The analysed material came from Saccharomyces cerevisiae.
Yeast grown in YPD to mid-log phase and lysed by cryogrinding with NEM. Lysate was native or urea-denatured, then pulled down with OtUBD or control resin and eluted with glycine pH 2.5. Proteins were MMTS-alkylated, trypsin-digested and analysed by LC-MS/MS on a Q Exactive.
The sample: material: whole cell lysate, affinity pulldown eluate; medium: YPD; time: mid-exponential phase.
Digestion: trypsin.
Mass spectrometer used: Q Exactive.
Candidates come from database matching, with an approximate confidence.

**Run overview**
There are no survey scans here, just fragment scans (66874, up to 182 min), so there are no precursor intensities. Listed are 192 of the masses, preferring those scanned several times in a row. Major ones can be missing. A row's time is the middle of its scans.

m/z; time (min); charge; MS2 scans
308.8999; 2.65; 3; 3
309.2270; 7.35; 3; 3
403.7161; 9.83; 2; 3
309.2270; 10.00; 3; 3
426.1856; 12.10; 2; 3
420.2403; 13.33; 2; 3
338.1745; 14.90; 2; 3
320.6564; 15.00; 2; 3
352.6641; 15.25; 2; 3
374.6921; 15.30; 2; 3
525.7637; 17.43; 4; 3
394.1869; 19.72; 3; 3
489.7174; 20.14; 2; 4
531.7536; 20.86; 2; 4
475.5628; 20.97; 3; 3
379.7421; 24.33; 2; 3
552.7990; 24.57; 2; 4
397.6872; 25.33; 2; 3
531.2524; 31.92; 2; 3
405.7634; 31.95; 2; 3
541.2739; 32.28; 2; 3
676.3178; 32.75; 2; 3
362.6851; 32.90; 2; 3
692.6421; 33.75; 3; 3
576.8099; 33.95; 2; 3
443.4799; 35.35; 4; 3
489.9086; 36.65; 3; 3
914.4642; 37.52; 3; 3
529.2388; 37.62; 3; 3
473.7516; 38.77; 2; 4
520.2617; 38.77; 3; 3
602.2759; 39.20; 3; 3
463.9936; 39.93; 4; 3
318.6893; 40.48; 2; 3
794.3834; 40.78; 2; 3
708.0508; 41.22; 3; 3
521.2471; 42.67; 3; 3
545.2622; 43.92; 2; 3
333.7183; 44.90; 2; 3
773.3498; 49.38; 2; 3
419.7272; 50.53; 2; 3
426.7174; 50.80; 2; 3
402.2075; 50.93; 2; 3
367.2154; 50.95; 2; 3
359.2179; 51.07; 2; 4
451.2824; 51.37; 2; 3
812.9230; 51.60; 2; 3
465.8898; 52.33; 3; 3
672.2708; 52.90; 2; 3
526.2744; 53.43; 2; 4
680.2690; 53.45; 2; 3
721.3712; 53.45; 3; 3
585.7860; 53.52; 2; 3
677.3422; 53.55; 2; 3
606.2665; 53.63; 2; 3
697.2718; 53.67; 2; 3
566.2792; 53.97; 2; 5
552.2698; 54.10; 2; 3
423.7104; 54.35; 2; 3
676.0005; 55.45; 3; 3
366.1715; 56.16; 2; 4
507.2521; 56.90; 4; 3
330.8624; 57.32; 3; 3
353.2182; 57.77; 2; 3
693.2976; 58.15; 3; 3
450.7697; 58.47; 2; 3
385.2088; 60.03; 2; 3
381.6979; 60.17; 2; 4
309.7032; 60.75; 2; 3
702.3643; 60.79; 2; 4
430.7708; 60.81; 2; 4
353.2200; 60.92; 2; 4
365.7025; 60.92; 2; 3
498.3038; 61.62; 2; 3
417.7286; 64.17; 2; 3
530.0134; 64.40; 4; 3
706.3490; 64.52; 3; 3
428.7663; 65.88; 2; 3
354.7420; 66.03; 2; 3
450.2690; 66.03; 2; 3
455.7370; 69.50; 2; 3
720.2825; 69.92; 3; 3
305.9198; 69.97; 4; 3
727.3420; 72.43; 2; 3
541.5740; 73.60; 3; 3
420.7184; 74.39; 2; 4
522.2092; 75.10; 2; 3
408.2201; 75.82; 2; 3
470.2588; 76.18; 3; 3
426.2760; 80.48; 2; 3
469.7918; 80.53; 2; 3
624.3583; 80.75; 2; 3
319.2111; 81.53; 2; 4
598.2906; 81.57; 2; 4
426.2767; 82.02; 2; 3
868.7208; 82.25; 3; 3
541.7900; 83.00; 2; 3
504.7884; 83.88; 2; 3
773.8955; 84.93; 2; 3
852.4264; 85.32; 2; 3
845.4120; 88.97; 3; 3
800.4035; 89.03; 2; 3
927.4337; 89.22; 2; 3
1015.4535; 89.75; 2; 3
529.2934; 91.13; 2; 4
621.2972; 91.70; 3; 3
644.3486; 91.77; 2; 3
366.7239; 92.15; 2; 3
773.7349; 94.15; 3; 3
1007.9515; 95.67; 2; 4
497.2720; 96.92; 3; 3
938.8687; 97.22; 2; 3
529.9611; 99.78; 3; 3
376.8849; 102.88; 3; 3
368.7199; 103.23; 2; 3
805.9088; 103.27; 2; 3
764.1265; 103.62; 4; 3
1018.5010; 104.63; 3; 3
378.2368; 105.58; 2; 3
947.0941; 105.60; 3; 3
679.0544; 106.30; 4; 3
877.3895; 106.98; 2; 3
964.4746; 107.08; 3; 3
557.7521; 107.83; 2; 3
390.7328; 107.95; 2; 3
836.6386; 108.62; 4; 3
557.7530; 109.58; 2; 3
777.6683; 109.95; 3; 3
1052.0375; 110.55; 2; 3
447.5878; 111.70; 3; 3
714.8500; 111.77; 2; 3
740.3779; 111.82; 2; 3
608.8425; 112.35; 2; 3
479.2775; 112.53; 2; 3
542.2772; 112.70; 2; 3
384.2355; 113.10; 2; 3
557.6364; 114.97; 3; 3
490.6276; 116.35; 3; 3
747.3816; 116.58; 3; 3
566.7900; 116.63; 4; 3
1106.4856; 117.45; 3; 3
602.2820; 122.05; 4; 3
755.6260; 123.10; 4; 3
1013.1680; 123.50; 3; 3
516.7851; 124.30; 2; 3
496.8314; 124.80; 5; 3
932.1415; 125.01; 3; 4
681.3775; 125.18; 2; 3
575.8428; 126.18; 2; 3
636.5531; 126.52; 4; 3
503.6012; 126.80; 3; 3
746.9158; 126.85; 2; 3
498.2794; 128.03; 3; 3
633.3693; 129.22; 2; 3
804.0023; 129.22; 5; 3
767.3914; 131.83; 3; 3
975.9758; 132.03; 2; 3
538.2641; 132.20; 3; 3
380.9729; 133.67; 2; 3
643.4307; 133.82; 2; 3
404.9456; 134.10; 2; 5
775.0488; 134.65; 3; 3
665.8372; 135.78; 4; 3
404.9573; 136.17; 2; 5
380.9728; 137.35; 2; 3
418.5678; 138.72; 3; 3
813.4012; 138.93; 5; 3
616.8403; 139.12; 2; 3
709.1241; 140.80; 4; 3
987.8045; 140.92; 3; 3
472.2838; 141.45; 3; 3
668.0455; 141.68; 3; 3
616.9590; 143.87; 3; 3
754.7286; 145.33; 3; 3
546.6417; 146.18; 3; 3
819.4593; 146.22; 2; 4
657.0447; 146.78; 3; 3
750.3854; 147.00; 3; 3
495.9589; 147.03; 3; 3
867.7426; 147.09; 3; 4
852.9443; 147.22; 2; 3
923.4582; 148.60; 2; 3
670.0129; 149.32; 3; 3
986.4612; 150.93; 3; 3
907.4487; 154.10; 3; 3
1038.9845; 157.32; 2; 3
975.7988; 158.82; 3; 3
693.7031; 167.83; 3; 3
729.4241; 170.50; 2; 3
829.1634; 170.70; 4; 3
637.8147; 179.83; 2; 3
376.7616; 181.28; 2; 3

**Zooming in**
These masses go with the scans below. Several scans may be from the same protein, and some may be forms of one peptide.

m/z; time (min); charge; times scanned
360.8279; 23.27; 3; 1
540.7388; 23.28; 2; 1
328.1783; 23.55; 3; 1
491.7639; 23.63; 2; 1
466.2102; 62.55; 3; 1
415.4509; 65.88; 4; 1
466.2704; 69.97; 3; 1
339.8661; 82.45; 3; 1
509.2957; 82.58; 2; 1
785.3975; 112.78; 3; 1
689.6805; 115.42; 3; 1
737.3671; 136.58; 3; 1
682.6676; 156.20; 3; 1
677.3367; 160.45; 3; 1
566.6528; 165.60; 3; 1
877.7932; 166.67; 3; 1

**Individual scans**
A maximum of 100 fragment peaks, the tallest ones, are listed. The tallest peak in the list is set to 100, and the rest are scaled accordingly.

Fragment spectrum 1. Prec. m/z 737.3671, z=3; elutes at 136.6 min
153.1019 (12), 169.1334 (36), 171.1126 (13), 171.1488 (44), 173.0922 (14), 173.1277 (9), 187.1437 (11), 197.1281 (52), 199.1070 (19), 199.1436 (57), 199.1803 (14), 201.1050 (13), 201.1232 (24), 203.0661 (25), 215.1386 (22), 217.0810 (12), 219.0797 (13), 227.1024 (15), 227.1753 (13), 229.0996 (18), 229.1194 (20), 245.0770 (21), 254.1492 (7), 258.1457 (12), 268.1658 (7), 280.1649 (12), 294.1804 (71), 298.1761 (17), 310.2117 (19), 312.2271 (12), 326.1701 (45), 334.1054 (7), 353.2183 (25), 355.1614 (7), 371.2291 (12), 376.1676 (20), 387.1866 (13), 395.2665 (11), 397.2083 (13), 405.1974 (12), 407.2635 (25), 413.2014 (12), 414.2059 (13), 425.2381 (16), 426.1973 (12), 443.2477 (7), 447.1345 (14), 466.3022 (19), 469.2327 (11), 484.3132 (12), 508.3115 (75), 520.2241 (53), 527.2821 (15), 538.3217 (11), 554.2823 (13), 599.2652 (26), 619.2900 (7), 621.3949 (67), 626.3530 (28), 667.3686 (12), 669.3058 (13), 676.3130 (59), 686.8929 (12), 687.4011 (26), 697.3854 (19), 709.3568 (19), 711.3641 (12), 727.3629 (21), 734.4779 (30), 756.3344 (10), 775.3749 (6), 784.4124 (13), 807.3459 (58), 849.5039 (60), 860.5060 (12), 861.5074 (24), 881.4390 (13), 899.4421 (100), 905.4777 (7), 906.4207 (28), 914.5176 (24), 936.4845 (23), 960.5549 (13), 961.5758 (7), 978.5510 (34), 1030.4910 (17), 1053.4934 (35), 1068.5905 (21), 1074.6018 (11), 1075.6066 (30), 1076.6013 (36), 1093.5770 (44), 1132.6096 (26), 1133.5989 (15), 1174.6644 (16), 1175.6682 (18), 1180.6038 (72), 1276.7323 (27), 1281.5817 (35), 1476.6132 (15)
Peptide candidates:
  ATKPEVASDMSDEDIITIFK: 99%
From: Cell division control protein 53 (CDC53, Q12018)
Marked peaks: {"b2": 173.0922, "internal VAS": 258.1457, "y2": 294.1804, "internal PEV": 326.1701, "internal SDM": 334.1054, "internal EVAS": 387.1866, "internal PEVA": 397.2083, "y3": 407.2635, "internal DIIT": 443.2477, "internal SDED": 447.1345, "y4": 508.3115, "b5": 527.2821, "internal PEVASD": 599.2652, "y5": 621.3949, "b6": 626.3530, "b7": 697.3854, "y6": 734.4779, "b8": 784.4124, "y7": 849.5039, "b9-H2O": 881.4390, "b9": 899.4421, "y8": 978.5510, "b10": 1030.4910, "y9": 1093.5770, "y10": 1180.6038, "b14": 1476.6132}

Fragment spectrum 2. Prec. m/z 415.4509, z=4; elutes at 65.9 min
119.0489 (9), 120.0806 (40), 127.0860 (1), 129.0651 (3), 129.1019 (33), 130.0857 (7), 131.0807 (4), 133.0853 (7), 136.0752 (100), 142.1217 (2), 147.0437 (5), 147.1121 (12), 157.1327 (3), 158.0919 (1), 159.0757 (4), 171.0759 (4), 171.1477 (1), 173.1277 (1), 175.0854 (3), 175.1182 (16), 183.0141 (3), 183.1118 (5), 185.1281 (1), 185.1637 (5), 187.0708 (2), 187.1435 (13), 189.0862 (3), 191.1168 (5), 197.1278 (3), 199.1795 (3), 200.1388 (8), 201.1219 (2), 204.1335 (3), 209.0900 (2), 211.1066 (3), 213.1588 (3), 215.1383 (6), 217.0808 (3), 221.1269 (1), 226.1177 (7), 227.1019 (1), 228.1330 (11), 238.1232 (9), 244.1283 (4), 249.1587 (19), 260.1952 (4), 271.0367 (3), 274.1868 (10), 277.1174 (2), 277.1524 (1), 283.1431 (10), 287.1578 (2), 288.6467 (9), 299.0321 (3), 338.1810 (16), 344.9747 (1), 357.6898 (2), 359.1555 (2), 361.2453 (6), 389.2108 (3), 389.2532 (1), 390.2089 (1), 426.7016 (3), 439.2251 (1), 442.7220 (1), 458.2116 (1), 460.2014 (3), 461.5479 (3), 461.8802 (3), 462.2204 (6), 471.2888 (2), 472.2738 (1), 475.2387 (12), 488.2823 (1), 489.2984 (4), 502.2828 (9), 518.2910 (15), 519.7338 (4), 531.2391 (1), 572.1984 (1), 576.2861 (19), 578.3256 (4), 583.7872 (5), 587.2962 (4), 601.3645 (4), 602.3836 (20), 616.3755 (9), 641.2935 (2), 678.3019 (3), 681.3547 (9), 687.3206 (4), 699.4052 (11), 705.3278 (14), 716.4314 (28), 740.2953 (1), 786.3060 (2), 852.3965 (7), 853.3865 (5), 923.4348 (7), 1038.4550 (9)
Peptide candidates:
  YLTDKDAFETHYR: 99%
From: Cell division control protein 53 (CDC53, Q12018)
Marked peaks: {"immonium F": 120.0806, "immonium Y": 136.0752, "y1-NH3": 158.0919, "internal DA-CO": 159.0757, "y1": 175.1182, "internal DA": 187.0708, "internal LT-CO": 187.1435, "internal TD-CO": 189.0862, "internal LT-H2O": 197.1278, "internal LT": 215.1383, "internal TD": 217.0808, "y3++": 238.1232, "internal DK": 244.1283, "a2": 249.1587, "internal FE": 277.1174, "b2": 277.1524, "y4++": 288.6467, "y2": 338.1810, "internal DKD": 359.1555, "y6++": 426.7016, "y3-NH3": 458.2116, "internal TDKD": 460.2014, "y11+++": 461.5479, "y11+++ isotope": 461.8802, "y7++": 462.2204, "y3": 475.2387, "y8++": 519.7338, "y4": 576.2861, "y10++": 641.2935, "y5-H2O": 687.3206, "y5": 705.3278, "y6": 852.3965, "y7": 923.4348, "y8": 1038.4550}

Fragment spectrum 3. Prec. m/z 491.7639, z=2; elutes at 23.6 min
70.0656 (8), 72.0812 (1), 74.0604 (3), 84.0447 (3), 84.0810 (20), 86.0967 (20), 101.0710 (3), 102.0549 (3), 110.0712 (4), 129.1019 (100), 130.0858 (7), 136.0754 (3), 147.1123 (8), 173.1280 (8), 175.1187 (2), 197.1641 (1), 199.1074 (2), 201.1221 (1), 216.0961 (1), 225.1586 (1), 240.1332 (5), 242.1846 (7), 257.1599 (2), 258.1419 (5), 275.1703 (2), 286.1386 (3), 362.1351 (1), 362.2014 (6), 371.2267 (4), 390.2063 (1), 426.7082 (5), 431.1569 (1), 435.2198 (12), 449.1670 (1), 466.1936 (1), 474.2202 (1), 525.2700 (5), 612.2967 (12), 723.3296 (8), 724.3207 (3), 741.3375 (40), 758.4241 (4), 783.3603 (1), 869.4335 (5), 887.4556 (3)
Peptide candidates:
  LKESYSQK: 99%
From: Cell division control protein 53 (CDC53, Q12018)
Marked peaks: {"immonium E-H2O": 84.0447, "immonium K-NH3": 84.0810, "immonium L/I": 86.0967, "immonium Q": 101.0710, "immonium E": 102.0549, "y1-H2O": 129.1019, "y1-NH3": 130.0858, "immonium Y": 136.0754, "y1": 147.1123, "internal SQ": 216.0961, "b2-NH3": 225.1586, "b2": 242.1846, "y2-H2O": 257.1599, "y2-NH3": 258.1419, "y2": 275.1703, "y3": 362.2014, "b3": 371.2267, "y7-NH3++": 426.7082, "y7++": 435.2198, "internal SYSQ": 466.1936, "y4": 525.2700, "y5": 612.2967, "y6-H2O": 723.3296, "y6": 741.3375, "y7": 869.4335}

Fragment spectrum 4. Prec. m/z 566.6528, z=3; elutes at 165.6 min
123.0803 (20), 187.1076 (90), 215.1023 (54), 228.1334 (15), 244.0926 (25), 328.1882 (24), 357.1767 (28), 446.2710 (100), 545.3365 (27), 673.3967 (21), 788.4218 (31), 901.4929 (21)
Peptide candidates:
  DVLINELLDQVTLGR: 99%
From: Cell division control protein 53 (CDC53, Q12018)
Marked peaks: {"a2": 187.1076, "b2": 215.1023, "internal IN": 228.1334, "internal NE": 244.0926, "b3": 328.1882, "internal INE": 357.1767, "y4": 446.2710, "y5": 545.3365, "y6": 673.3967, "y7": 788.4218}

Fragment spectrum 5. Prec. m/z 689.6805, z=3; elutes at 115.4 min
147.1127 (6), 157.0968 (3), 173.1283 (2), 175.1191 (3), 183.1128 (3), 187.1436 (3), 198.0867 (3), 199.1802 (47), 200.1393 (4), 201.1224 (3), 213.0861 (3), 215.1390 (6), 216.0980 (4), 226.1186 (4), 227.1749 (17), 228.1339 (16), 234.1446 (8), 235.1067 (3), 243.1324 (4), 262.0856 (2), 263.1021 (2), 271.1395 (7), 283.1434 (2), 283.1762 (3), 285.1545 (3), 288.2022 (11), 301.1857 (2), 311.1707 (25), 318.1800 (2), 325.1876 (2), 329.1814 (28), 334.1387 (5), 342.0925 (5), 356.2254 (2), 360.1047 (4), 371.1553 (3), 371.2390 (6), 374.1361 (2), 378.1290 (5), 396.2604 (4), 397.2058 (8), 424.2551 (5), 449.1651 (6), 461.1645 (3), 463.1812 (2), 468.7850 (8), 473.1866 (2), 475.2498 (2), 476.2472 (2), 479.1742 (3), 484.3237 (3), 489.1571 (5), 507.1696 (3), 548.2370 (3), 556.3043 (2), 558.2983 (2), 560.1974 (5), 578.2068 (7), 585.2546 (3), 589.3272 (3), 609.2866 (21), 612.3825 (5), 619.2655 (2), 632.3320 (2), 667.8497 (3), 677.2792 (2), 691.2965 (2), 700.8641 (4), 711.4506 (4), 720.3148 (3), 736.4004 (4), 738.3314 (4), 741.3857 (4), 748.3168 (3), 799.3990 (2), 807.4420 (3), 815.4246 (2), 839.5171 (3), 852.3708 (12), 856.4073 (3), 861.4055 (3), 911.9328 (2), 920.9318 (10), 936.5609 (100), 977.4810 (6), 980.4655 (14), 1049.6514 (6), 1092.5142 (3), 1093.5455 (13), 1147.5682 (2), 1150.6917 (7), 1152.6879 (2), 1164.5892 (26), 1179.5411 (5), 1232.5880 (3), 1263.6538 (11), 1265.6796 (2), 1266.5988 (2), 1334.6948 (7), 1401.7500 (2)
Peptide candidates:
  ILEDDFAVALKNEPDYSK: 99%
From: Cell division control protein 53 (CDC53, Q12018)
Marked peaks: {"y1": 147.1127, "a2": 199.1802, "b2": 227.1749, "y2": 234.1446, "internal FAV": 318.1800, "internal DFA": 334.1387, "internal EDD-H2O": 342.0925, "internal LKN": 356.2254, "internal EDD": 360.1047, "internal DDF": 378.1290, "y3": 397.2058, "internal DDFA": 449.1651, "internal PDYS": 463.1812, "internal LEDD": 473.1866, "internal EDDF": 507.1696, "y5": 609.2866, "y11++": 632.3320, "y12++": 667.8497, "y6-H2O": 720.3148, "y6": 738.3314, "y13++": 741.3857, "y7": 852.3708, "y15++": 856.4073, "y16-H2O++": 911.9328, "y16++": 920.9318, "y17++": 977.4810, "y8": 980.4655, "y9": 1093.5455, "y10-NH3": 1147.5682, "y10": 1164.5892, "y11": 1263.6538, "y12": 1334.6948}
Probably mixed in: INTLPQVQLPVR (2+, m/z 689.41): y1 175.1191, b2 228.1339, b3 329.1814, y3 371.2390, y4 484.3237, y5 612.3825, y6 711.4506, y8 936.5609, y9 1049.6514, y10 1150.6917

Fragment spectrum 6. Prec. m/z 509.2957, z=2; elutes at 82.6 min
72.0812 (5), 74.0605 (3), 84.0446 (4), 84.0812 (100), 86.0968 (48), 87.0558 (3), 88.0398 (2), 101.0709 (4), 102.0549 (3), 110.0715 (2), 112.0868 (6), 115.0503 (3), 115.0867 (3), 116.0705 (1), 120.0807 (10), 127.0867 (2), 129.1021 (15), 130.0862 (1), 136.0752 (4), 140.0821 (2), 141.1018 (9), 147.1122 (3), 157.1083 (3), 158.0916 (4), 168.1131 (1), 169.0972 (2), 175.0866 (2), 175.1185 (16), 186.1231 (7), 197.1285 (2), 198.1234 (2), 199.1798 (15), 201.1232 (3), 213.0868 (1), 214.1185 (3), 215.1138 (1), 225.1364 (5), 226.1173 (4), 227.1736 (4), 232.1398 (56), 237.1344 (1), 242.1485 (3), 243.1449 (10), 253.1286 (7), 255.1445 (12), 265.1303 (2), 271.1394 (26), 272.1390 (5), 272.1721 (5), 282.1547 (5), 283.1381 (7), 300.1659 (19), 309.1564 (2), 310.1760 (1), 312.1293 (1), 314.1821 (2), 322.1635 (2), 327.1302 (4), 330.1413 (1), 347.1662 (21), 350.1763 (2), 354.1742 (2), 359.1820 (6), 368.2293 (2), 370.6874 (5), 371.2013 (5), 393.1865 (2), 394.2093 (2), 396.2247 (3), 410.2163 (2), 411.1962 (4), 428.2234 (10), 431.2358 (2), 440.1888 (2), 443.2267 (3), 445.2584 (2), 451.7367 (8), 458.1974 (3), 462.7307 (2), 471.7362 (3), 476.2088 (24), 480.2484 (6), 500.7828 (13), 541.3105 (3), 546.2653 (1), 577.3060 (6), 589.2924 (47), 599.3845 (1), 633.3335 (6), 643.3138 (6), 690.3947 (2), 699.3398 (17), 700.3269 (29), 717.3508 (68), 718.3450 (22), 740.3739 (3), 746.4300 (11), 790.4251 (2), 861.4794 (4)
Peptide candidates:
  RDFTLIPR: 99%
From: Cell division control protein 53 (CDC53, Q12018)
Marked peaks: {"immonium T": 74.0605, "immonium L/I": 86.0968, "immonium D": 88.0398, "immonium R-NH3": 112.0868, "immonium F": 120.0807, "y1-H2O": 157.1083, "y1-NH3": 158.0916, "y1": 175.1185, "y2-NH3": 255.1445, "b2": 272.1390, "y2": 272.1721, "y3-NH3": 368.2293, "p-NH3++": 500.7828, "y5": 599.3845, "b5": 633.3335, "b6": 746.4300, "y7": 861.4794}

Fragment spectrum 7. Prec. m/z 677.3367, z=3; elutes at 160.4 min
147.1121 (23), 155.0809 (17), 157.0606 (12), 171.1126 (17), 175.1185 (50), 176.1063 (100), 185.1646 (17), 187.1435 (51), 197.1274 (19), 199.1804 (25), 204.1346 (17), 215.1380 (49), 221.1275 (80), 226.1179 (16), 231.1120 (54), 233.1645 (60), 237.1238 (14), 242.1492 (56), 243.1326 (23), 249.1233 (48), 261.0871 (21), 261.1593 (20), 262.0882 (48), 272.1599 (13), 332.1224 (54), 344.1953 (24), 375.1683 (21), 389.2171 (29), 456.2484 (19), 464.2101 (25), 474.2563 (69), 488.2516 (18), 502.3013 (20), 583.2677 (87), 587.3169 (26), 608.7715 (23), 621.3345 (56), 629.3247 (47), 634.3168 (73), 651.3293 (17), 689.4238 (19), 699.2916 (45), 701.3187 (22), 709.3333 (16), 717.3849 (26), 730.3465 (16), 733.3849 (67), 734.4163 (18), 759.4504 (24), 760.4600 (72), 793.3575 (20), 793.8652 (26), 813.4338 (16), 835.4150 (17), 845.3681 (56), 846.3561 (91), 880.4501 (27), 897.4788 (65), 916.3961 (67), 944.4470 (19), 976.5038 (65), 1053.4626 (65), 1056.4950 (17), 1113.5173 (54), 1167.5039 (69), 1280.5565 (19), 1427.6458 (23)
Peptide candidates:
  FTIGAIFLNHAFDYMNR: 99%
From: Cell division control protein 53 (CDC53, Q12018)
Marked peaks: {"y1": 175.1185, "a2": 221.1275, "b2-H2O": 231.1120, "internal IGA": 242.1492, "b2": 249.1233, "internal TIG": 272.1599, "b3-H2O": 344.1953, "internal GAIF": 389.2171, "y4": 583.2677, "y6": 845.3681, "y7": 916.3961, "y8": 1053.4626, "y9": 1167.5039, "y11": 1427.6458}

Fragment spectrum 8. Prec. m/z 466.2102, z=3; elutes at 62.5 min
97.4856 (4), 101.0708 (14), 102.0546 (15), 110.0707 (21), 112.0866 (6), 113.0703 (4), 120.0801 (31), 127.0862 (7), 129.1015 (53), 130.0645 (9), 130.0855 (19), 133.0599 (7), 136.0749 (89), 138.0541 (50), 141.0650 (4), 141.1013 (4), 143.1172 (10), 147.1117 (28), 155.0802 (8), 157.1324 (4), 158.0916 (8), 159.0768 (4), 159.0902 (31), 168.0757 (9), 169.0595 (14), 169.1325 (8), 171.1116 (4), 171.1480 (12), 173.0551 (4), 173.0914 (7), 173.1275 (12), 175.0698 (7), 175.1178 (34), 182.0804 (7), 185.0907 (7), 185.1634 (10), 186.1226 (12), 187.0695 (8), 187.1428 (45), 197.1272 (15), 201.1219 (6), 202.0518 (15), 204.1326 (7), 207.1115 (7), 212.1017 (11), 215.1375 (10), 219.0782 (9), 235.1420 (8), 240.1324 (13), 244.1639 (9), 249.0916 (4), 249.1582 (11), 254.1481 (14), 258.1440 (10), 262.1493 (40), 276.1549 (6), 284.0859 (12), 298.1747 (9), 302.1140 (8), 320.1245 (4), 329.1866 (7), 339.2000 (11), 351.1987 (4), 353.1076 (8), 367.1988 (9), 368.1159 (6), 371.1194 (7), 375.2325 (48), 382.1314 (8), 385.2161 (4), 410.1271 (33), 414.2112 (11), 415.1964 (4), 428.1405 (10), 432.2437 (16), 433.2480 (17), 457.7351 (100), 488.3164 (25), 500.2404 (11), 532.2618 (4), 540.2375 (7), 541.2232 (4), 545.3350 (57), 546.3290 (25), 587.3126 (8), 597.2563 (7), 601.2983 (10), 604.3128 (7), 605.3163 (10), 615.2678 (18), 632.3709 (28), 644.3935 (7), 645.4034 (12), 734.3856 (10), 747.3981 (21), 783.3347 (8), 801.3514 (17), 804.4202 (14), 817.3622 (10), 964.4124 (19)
Peptide candidates:
  AM(ox)TIYWDDHTK: 99%
From: Cell division control protein 53 (CDC53, Q12018)
Marked peaks: {"immonium H": 110.0707, "y1-H2O": 129.1015, "y1-NH3": 130.0855, "immonium Y": 136.0749, "y1": 147.1117, "b2-CH4SO": 155.0802, "immonium W": 159.0902, "b2": 219.0782, "b3-H2O": 302.1140, "b3": 320.1245, "y3": 385.2161, "b4-H2O": 415.1964, "y4": 500.2404, "y5-H2O": 597.2563, "y5": 615.2678, "y6-H2O": 783.3347, "y6": 801.3514, "y7": 964.4124}

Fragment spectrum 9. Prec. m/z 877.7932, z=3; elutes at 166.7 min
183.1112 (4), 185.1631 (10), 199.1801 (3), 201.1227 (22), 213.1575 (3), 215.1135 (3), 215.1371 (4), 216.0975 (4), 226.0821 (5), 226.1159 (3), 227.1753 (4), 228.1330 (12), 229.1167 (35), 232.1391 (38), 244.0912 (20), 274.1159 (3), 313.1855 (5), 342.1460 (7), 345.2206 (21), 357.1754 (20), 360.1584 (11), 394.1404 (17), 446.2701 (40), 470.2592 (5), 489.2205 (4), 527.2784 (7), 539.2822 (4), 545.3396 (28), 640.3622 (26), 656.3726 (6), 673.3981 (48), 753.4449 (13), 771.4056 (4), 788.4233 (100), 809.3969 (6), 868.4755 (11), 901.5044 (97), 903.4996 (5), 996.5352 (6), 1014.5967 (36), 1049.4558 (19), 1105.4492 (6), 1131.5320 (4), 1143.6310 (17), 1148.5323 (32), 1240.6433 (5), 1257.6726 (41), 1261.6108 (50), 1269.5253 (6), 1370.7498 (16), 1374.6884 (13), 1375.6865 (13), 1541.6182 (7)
Relative to scan 4, the neutral mass is about 933.42 Da heavier. The peaks in common include scan 4's y4, y5, y6 and y7. Moved by the same mass: that scan's b2 to 1148.5323 (b10 here), b3 to 1261.6108 (b11 here).
Peptide candidates:
  EVMFDPSKDVLINELLDQVTLGR: 99%
From: Cell division control protein 53 (CDC53, Q12018)
Marked peaks: {"internal VL-CO": 185.1631, "internal LI-CO": 199.1801, "a2": 201.1227, "internal VL": 213.1575, "y2-NH3": 215.1135, "internal TL": 215.1371, "internal NE-CO": 216.0975, "internal NE-H2O": 226.0821, "internal LI": 227.1753, "internal IN": 228.1330, "b2": 229.1167, "y2": 232.1391, "internal NE": 244.0912, "internal PSK": 313.1855, "b3-H2O": 342.1460, "y3": 345.2206, "internal INE": 357.1754, "b3": 360.1584, "internal MFD": 394.1404, "y4": 446.2701, "internal LINE": 470.2592, "b4-H2O": 489.2205, "internal PSKDV": 527.2784, "y5": 545.3396, "internal PSKDVL": 640.3622, "y6-NH3": 656.3726, "y6": 673.3981, "y7-NH3": 771.4056, "y7": 788.4233, "b14++": 809.3969, "y8": 901.5044, "y9": 1014.5967, "b9": 1049.4558, "y10": 1143.6310, "b10": 1148.5323, "y11-NH3": 1240.6433, "y11": 1257.6726, "b11": 1261.6108, "y12": 1370.7498, "b12": 1374.6884, "b12 isotope": 1375.6865}

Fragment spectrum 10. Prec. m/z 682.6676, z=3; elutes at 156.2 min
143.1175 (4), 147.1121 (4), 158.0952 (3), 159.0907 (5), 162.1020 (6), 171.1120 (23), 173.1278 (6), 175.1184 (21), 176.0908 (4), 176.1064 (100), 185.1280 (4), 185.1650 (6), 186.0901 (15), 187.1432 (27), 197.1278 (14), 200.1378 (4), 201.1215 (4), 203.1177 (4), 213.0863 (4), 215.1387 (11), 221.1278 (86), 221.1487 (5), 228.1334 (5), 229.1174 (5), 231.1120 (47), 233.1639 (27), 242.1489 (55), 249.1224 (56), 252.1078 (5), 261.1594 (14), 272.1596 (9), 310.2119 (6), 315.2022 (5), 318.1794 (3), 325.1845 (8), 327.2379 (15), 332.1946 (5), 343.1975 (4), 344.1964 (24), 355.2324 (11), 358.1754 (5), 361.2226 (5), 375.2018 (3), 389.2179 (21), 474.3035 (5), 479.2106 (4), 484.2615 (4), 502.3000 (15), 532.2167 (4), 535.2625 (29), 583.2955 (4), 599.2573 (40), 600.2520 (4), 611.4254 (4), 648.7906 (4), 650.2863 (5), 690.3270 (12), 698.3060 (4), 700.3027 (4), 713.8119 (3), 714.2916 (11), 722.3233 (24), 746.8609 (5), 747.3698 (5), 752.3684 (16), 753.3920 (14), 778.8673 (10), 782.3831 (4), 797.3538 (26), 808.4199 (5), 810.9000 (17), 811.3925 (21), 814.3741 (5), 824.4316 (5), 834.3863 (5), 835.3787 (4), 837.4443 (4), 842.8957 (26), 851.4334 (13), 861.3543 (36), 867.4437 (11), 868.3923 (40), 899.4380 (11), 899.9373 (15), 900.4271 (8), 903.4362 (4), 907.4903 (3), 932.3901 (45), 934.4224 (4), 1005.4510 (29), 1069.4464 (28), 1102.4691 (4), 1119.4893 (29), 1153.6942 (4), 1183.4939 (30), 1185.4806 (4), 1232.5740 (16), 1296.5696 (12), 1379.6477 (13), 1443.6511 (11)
Relative to scan 7, the neutral mass is about 15.99 Da heavier. Shared peaks include scan 7's b2 and y1. Moved by the same mass: scan 7's y4 to 599.2573, y6 to 861.3543, y7 to 932.3901, y8 to 1069.4464, y9 to 1183.4939.
Peptide candidates:
  FTIGAIFLNHAFDYM(ox)NR: 99%
From: Cell division control protein 53 (CDC53, Q12018)
Marked peaks: {"y1": 175.1184, "a2": 221.1278, "b2-H2O": 231.1120, "internal IGA": 242.1489, "b2": 249.1224, "internal TIG": 272.1596, "internal AIF": 332.1946, "internal TIGA": 343.1975, "b3-H2O": 344.1964, "internal IGAI": 355.2324, "internal FLN": 375.2018, "internal GAIF": 389.2179, "y4-CH4SO": 535.2625, "y4": 599.2573, "y10++": 648.7906, "y5-CH4SO": 650.2863, "y11-CH4SO++": 690.3270, "y11-NH3++": 713.8119, "y5": 714.2916, "y11++": 722.3233, "y12++": 778.8673, "y6-CH4SO": 797.3538, "y14-CH4SO++": 810.9000, "y14-NH3++": 834.3863, "y14++": 842.8957, "y6": 861.3543, "y15-CH4SO++": 867.4437, "y7-CH4SO": 868.3923, "y15++": 899.4380, "y15++ isotope": 899.9373, "y7": 932.3901, "y8-CH4SO": 1005.4510, "y8": 1069.4464, "y9-CH4SO": 1119.4893, "y9": 1183.4939, "y10-CH4SO": 1232.5740, "y10": 1296.5696, "y11-CH4SO": 1379.6477, "y11": 1443.6511}

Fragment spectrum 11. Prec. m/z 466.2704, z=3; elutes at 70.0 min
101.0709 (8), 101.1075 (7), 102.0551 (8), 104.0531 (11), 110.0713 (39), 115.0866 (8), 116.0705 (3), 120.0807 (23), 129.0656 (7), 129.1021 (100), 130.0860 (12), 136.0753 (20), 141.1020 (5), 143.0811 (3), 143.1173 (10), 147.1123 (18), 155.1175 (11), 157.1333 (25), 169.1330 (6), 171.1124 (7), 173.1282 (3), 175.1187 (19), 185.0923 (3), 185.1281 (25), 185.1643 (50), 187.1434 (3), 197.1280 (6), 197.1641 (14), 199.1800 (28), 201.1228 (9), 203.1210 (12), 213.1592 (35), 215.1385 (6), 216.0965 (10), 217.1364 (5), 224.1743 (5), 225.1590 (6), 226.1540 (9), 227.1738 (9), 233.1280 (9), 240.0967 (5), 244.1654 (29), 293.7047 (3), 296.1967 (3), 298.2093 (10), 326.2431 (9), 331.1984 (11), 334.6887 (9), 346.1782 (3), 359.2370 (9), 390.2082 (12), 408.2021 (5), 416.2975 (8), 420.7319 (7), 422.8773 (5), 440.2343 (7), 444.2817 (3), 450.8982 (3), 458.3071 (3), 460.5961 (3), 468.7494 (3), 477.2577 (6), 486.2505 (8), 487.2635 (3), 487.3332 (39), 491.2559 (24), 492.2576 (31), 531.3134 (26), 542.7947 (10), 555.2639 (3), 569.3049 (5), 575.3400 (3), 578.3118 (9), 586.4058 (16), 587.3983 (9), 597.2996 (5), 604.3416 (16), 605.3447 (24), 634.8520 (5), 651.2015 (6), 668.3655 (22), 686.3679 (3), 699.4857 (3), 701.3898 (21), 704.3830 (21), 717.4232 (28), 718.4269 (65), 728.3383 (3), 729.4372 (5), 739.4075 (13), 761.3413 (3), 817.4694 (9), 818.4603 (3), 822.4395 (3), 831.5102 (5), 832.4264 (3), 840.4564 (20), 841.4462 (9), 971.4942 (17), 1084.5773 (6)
Peptide candidates:
  KLALMTAHSLSPK: 99%
From: Cell division control protein 53 (CDC53, Q12018)
Marked peaks: {"a1": 101.1075, "immonium M": 104.0531, "immonium H": 110.0713, "y1-H2O": 129.1021, "y1-NH3": 130.0860, "y1": 147.1123, "b2-H2O": 224.1743, "b2-NH3": 225.1590, "y2-H2O": 226.1540, "y2": 244.1654, "b3-NH3": 296.1967, "internal LAL": 298.2093, "y3": 331.1984, "y6++": 334.6887, "internal LMT": 346.1782, "y8++": 420.7319, "y4": 444.2817, "p-NH3+++": 460.5961, "b9-NH3++": 468.7494, "b9++": 477.2577, "y9++": 486.2505, "y5": 531.3134, "y10++": 542.7947, "y11-H2O++": 569.3049, "y11++": 578.3118, "y12++": 634.8520, "y6": 668.3655, "b7": 729.4372, "y7": 739.4075, "y8-H2O": 822.4395, "y8": 840.4564, "y9": 971.4942, "y10": 1084.5773}

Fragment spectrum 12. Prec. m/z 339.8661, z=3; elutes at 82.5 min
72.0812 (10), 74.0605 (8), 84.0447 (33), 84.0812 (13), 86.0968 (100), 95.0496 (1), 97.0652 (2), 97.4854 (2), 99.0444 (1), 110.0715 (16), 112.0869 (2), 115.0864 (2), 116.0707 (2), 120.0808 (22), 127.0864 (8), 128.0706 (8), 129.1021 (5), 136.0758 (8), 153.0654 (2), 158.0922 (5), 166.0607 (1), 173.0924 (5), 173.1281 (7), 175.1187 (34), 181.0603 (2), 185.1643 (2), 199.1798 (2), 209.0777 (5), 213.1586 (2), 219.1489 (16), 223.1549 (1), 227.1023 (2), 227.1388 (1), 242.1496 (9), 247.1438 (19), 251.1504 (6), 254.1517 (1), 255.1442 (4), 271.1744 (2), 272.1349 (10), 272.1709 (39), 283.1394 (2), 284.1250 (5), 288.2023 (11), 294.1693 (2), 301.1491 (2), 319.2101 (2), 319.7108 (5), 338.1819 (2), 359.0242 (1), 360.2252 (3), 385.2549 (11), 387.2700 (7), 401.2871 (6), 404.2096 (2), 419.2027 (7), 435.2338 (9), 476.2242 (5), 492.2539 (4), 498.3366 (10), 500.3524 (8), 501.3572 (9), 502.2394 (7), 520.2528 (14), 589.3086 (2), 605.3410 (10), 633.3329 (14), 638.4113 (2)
The same neutral mass as scan 6, in a different charge state and at about the same time. Shared peaks include that scan's b2, b5, y1 and y2.
Peptide candidates:
  RDFTLIPR: 99%
From: Cell division control protein 53 (CDC53, Q12018)
Marked peaks: {"immonium T": 74.0605, "immonium L/I": 86.0968, "immonium R-NH3": 112.0869, "immonium F": 120.0808, "y1-NH3": 158.0922, "y1": 175.1187, "y2-NH3": 255.1442, "b2": 272.1349, "y2": 272.1709, "y3": 385.2549, "b3": 419.2027, "a4": 492.2539, "y4": 498.3366, "b4-H2O": 502.2394, "b4": 520.2528, "a5": 605.3410, "b5": 633.3329}

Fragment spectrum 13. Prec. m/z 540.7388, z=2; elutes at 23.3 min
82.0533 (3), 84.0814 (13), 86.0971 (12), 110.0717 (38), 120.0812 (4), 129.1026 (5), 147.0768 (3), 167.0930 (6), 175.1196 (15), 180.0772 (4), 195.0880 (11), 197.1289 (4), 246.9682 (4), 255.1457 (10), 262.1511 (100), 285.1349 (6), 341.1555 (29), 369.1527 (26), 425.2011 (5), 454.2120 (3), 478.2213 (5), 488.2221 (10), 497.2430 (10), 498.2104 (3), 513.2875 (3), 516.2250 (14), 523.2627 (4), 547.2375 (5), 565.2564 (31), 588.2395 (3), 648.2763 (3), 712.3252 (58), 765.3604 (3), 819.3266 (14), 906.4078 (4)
Peptide candidates:
  SSGHFSTDSR: 99%
From: Cell division control protein 53 (CDC53, Q12018)
Marked peaks: {"immonium H": 110.0717, "immonium F": 120.0812, "a2": 147.0768, "internal GH-CO": 167.0930, "y1": 175.1196, "internal GH": 195.0880, "y2": 262.1511, "internal HF": 285.1349, "a4": 341.1555, "b4": 369.1527, "y7++": 425.2011, "y4": 478.2213, "y9-H2O++": 488.2221, "b5-H2O": 498.2104, "b5": 516.2250, "y5": 565.2564, "y6": 712.3252, "b8": 819.3266, "y8": 906.4078}

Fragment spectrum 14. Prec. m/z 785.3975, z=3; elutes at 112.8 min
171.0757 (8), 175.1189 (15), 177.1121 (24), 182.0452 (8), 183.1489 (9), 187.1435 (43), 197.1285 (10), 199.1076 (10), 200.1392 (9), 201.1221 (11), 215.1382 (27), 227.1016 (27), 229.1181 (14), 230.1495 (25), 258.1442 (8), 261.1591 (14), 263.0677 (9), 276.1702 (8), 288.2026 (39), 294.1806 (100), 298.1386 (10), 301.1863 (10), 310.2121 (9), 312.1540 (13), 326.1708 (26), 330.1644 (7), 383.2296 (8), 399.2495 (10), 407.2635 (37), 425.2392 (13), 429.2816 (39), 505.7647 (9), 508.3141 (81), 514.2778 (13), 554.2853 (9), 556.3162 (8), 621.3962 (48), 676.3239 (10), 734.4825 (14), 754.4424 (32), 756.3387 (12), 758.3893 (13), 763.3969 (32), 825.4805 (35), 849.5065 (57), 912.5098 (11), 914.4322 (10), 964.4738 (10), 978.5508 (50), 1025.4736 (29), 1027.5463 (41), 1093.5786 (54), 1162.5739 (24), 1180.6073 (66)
Against scan 1, the neutral mass is about 144.09 Da heavier. The peaks in common include scan 1's y3, y4, y5, y6, y7, y8, y9 and y10.
Peptide candidates:
  KATKPEVASDM(ox)SDEDIITIFK: 99%
From: Cell division control protein 53 (CDC53, Q12018)
Marked peaks: {"internal IT-CO": 187.1435, "internal IT-H2O": 197.1285, "internal PE-CO": 199.1076, "b2": 200.1392, "internal EV-CO": 201.1221, "internal IT": 215.1382, "internal PE": 227.1016, "internal EV": 229.1181, "internal TK": 230.1495, "internal VAS": 258.1442, "internal IF": 261.1591, "internal DM(ox)": 263.0677, "y2-H2O": 276.1702, "y2": 294.1806, "b3": 301.1863, "internal PEV": 326.1708, "y3": 407.2635, "b4": 429.2816, "b10-NH3++": 505.7647, "y4": 508.3141, "b10++": 514.2778, "y5": 621.3962, "y6": 734.4825, "b7": 754.4424, "b8": 825.4805, "y7": 849.5065, "b9": 912.5098, "y8": 978.5508, "b10": 1027.5463, "y9": 1093.5786, "y10": 1180.6073}

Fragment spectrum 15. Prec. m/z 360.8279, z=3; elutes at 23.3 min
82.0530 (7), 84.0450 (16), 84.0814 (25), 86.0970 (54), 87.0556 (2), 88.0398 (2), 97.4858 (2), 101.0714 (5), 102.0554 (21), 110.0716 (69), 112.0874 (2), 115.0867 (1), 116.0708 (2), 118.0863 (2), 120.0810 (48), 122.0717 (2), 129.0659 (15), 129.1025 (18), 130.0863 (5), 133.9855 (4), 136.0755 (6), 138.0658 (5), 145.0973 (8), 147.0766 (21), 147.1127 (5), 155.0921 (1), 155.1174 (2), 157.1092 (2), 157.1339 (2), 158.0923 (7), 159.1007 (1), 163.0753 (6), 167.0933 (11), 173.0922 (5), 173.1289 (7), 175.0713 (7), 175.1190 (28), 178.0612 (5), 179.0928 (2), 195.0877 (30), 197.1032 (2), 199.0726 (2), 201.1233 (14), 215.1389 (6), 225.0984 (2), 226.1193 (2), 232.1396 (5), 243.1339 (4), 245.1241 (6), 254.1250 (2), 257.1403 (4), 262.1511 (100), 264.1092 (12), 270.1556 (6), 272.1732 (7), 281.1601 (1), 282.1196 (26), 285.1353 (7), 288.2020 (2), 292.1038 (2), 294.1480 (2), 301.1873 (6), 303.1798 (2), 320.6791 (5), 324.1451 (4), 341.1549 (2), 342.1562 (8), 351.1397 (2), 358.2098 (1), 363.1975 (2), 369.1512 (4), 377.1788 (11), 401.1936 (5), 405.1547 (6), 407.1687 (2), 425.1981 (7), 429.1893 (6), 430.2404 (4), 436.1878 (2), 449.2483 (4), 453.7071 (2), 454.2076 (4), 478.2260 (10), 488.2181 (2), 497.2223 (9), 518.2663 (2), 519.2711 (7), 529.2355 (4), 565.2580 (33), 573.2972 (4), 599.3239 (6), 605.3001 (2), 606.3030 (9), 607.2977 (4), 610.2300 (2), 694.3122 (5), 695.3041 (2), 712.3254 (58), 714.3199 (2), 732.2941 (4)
The same neutral mass as scan 13, at another charge and at about the same time. Recurring here: that scan's b4, y1, y2, y4, y5, y6 and y7++.
Peptide candidates:
  SSGHFSTDSR: 99%
From: Cell division control protein 53 (CDC53, Q12018)
Marked peaks: {"immonium D": 88.0398, "immonium H": 110.0716, "immonium R-NH3": 112.0874, "immonium F": 120.0810, "a2": 147.0766, "y1-H2O": 157.1092, "y1-NH3": 158.0923, "internal GH-CO": 167.0933, "b2": 175.0713, "y1": 175.1190, "internal GH": 195.0877, "y2-NH3": 245.1241, "internal HF-CO": 257.1403, "y2": 262.1511, "internal SGH-H2O": 264.1092, "internal SGH": 282.1196, "internal HF": 285.1353, "a4": 341.1549, "internal GHF": 342.1562, "b4-H2O": 351.1397, "b4": 369.1512, "y3": 377.1788, "y7++": 425.1981, "internal SGHF": 429.1893, "y8++": 453.7071, "y4": 478.2260, "y9-H2O++": 488.2181, "y9++": 497.2223, "y5": 565.2580, "y6-H2O": 694.3122, "y6-NH3": 695.3041, "y6": 712.3254}

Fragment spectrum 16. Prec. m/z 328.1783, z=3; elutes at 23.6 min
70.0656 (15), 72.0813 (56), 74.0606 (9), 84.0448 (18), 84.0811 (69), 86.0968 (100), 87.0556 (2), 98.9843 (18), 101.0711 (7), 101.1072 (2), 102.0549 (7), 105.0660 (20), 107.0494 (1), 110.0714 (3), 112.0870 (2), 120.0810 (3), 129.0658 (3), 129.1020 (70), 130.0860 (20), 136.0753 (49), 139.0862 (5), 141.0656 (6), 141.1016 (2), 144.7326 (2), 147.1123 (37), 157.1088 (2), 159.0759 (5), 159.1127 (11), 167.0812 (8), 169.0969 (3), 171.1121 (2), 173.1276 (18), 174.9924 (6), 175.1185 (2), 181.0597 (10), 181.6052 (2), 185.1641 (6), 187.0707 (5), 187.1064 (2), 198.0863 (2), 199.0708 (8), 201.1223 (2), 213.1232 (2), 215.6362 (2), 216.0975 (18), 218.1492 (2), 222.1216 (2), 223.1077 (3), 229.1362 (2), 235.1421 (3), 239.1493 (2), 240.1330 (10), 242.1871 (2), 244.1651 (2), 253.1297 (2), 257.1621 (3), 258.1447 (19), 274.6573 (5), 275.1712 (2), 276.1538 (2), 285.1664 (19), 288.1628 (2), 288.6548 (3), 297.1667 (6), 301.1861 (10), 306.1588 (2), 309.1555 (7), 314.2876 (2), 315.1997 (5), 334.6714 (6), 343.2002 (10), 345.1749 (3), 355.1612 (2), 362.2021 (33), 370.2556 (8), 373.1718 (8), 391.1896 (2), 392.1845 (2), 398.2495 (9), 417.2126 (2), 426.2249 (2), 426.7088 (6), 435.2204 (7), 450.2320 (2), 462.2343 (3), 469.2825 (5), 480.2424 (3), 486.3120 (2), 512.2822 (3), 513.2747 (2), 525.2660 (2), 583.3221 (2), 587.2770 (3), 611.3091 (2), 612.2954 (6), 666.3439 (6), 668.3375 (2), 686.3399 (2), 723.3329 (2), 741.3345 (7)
Same neutral mass as scan 3, at another charge and at about the same time. Recurring here: that scan's b2, y1, y2, y3, y4, y5, y6 and y7++.
Peptide candidates:
  LKESYSQK: 99%
From: Cell division control protein 53 (CDC53, Q12018)
Marked peaks: {"y1++": 74.0606, "immonium E-H2O": 84.0448, "immonium K-NH3": 84.0811, "immonium L/I": 86.0968, "immonium Q": 101.0711, "immonium K": 101.1072, "immonium E": 102.0549, "y1-H2O": 129.1020, "y1-NH3": 130.0860, "immonium Y": 136.0753, "y1": 147.1123, "y3++": 181.6052, "b2": 242.1871, "y2-H2O": 257.1621, "y2-NH3": 258.1447, "y2": 275.1712, "y3-NH3": 345.1749, "y3": 362.2021, "y7-NH3++": 426.7088, "y7++": 435.2204, "y4": 525.2660, "y5": 612.2954, "y6-H2O": 723.3329, "y6": 741.3345}

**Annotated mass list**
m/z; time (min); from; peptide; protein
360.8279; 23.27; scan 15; SSGHFSTDSR; CDC53
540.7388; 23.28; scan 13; SSGHFSTDSR; CDC53
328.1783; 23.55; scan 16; LKESYSQK; CDC53
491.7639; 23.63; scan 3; LKESYSQK; CDC53
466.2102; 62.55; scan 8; AM(ox)TIYWDDHTK; CDC53
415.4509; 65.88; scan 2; YLTDKDAFETHYR; CDC53
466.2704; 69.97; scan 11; KLALMTAHSLSPK; CDC53
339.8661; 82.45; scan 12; RDFTLIPR; CDC53
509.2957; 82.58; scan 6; RDFTLIPR; CDC53
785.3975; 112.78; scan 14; KATKPEVASDM(ox)SDEDIITIFK; CDC53
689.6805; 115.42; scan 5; ILEDDFAVALKNEPDYSK; CDC53
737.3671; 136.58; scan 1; ATKPEVASDMSDEDIITIFK; CDC53
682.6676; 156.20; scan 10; FTIGAIFLNHAFDYM(ox)NR; CDC53
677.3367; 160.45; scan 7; FTIGAIFLNHAFDYMNR; CDC53
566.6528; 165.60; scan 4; DVLINELLDQVTLGR; CDC53
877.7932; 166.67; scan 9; EVMFDPSKDVLINELLDQVTLGR; CDC53

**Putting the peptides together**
- Scans 1, 2, 3, 4, 5, 6, 7, 8, 9, 10, 11, 12, 13, 14, 15 and 16: 12 peptides of Cell division control protein 53 (CDC53, Q12018). These scans cover residues 65-74, 120-136, 163-185, 266-276, 320-327, 365-377, 449-482, 531-548 and 586-593 of its 815 residues.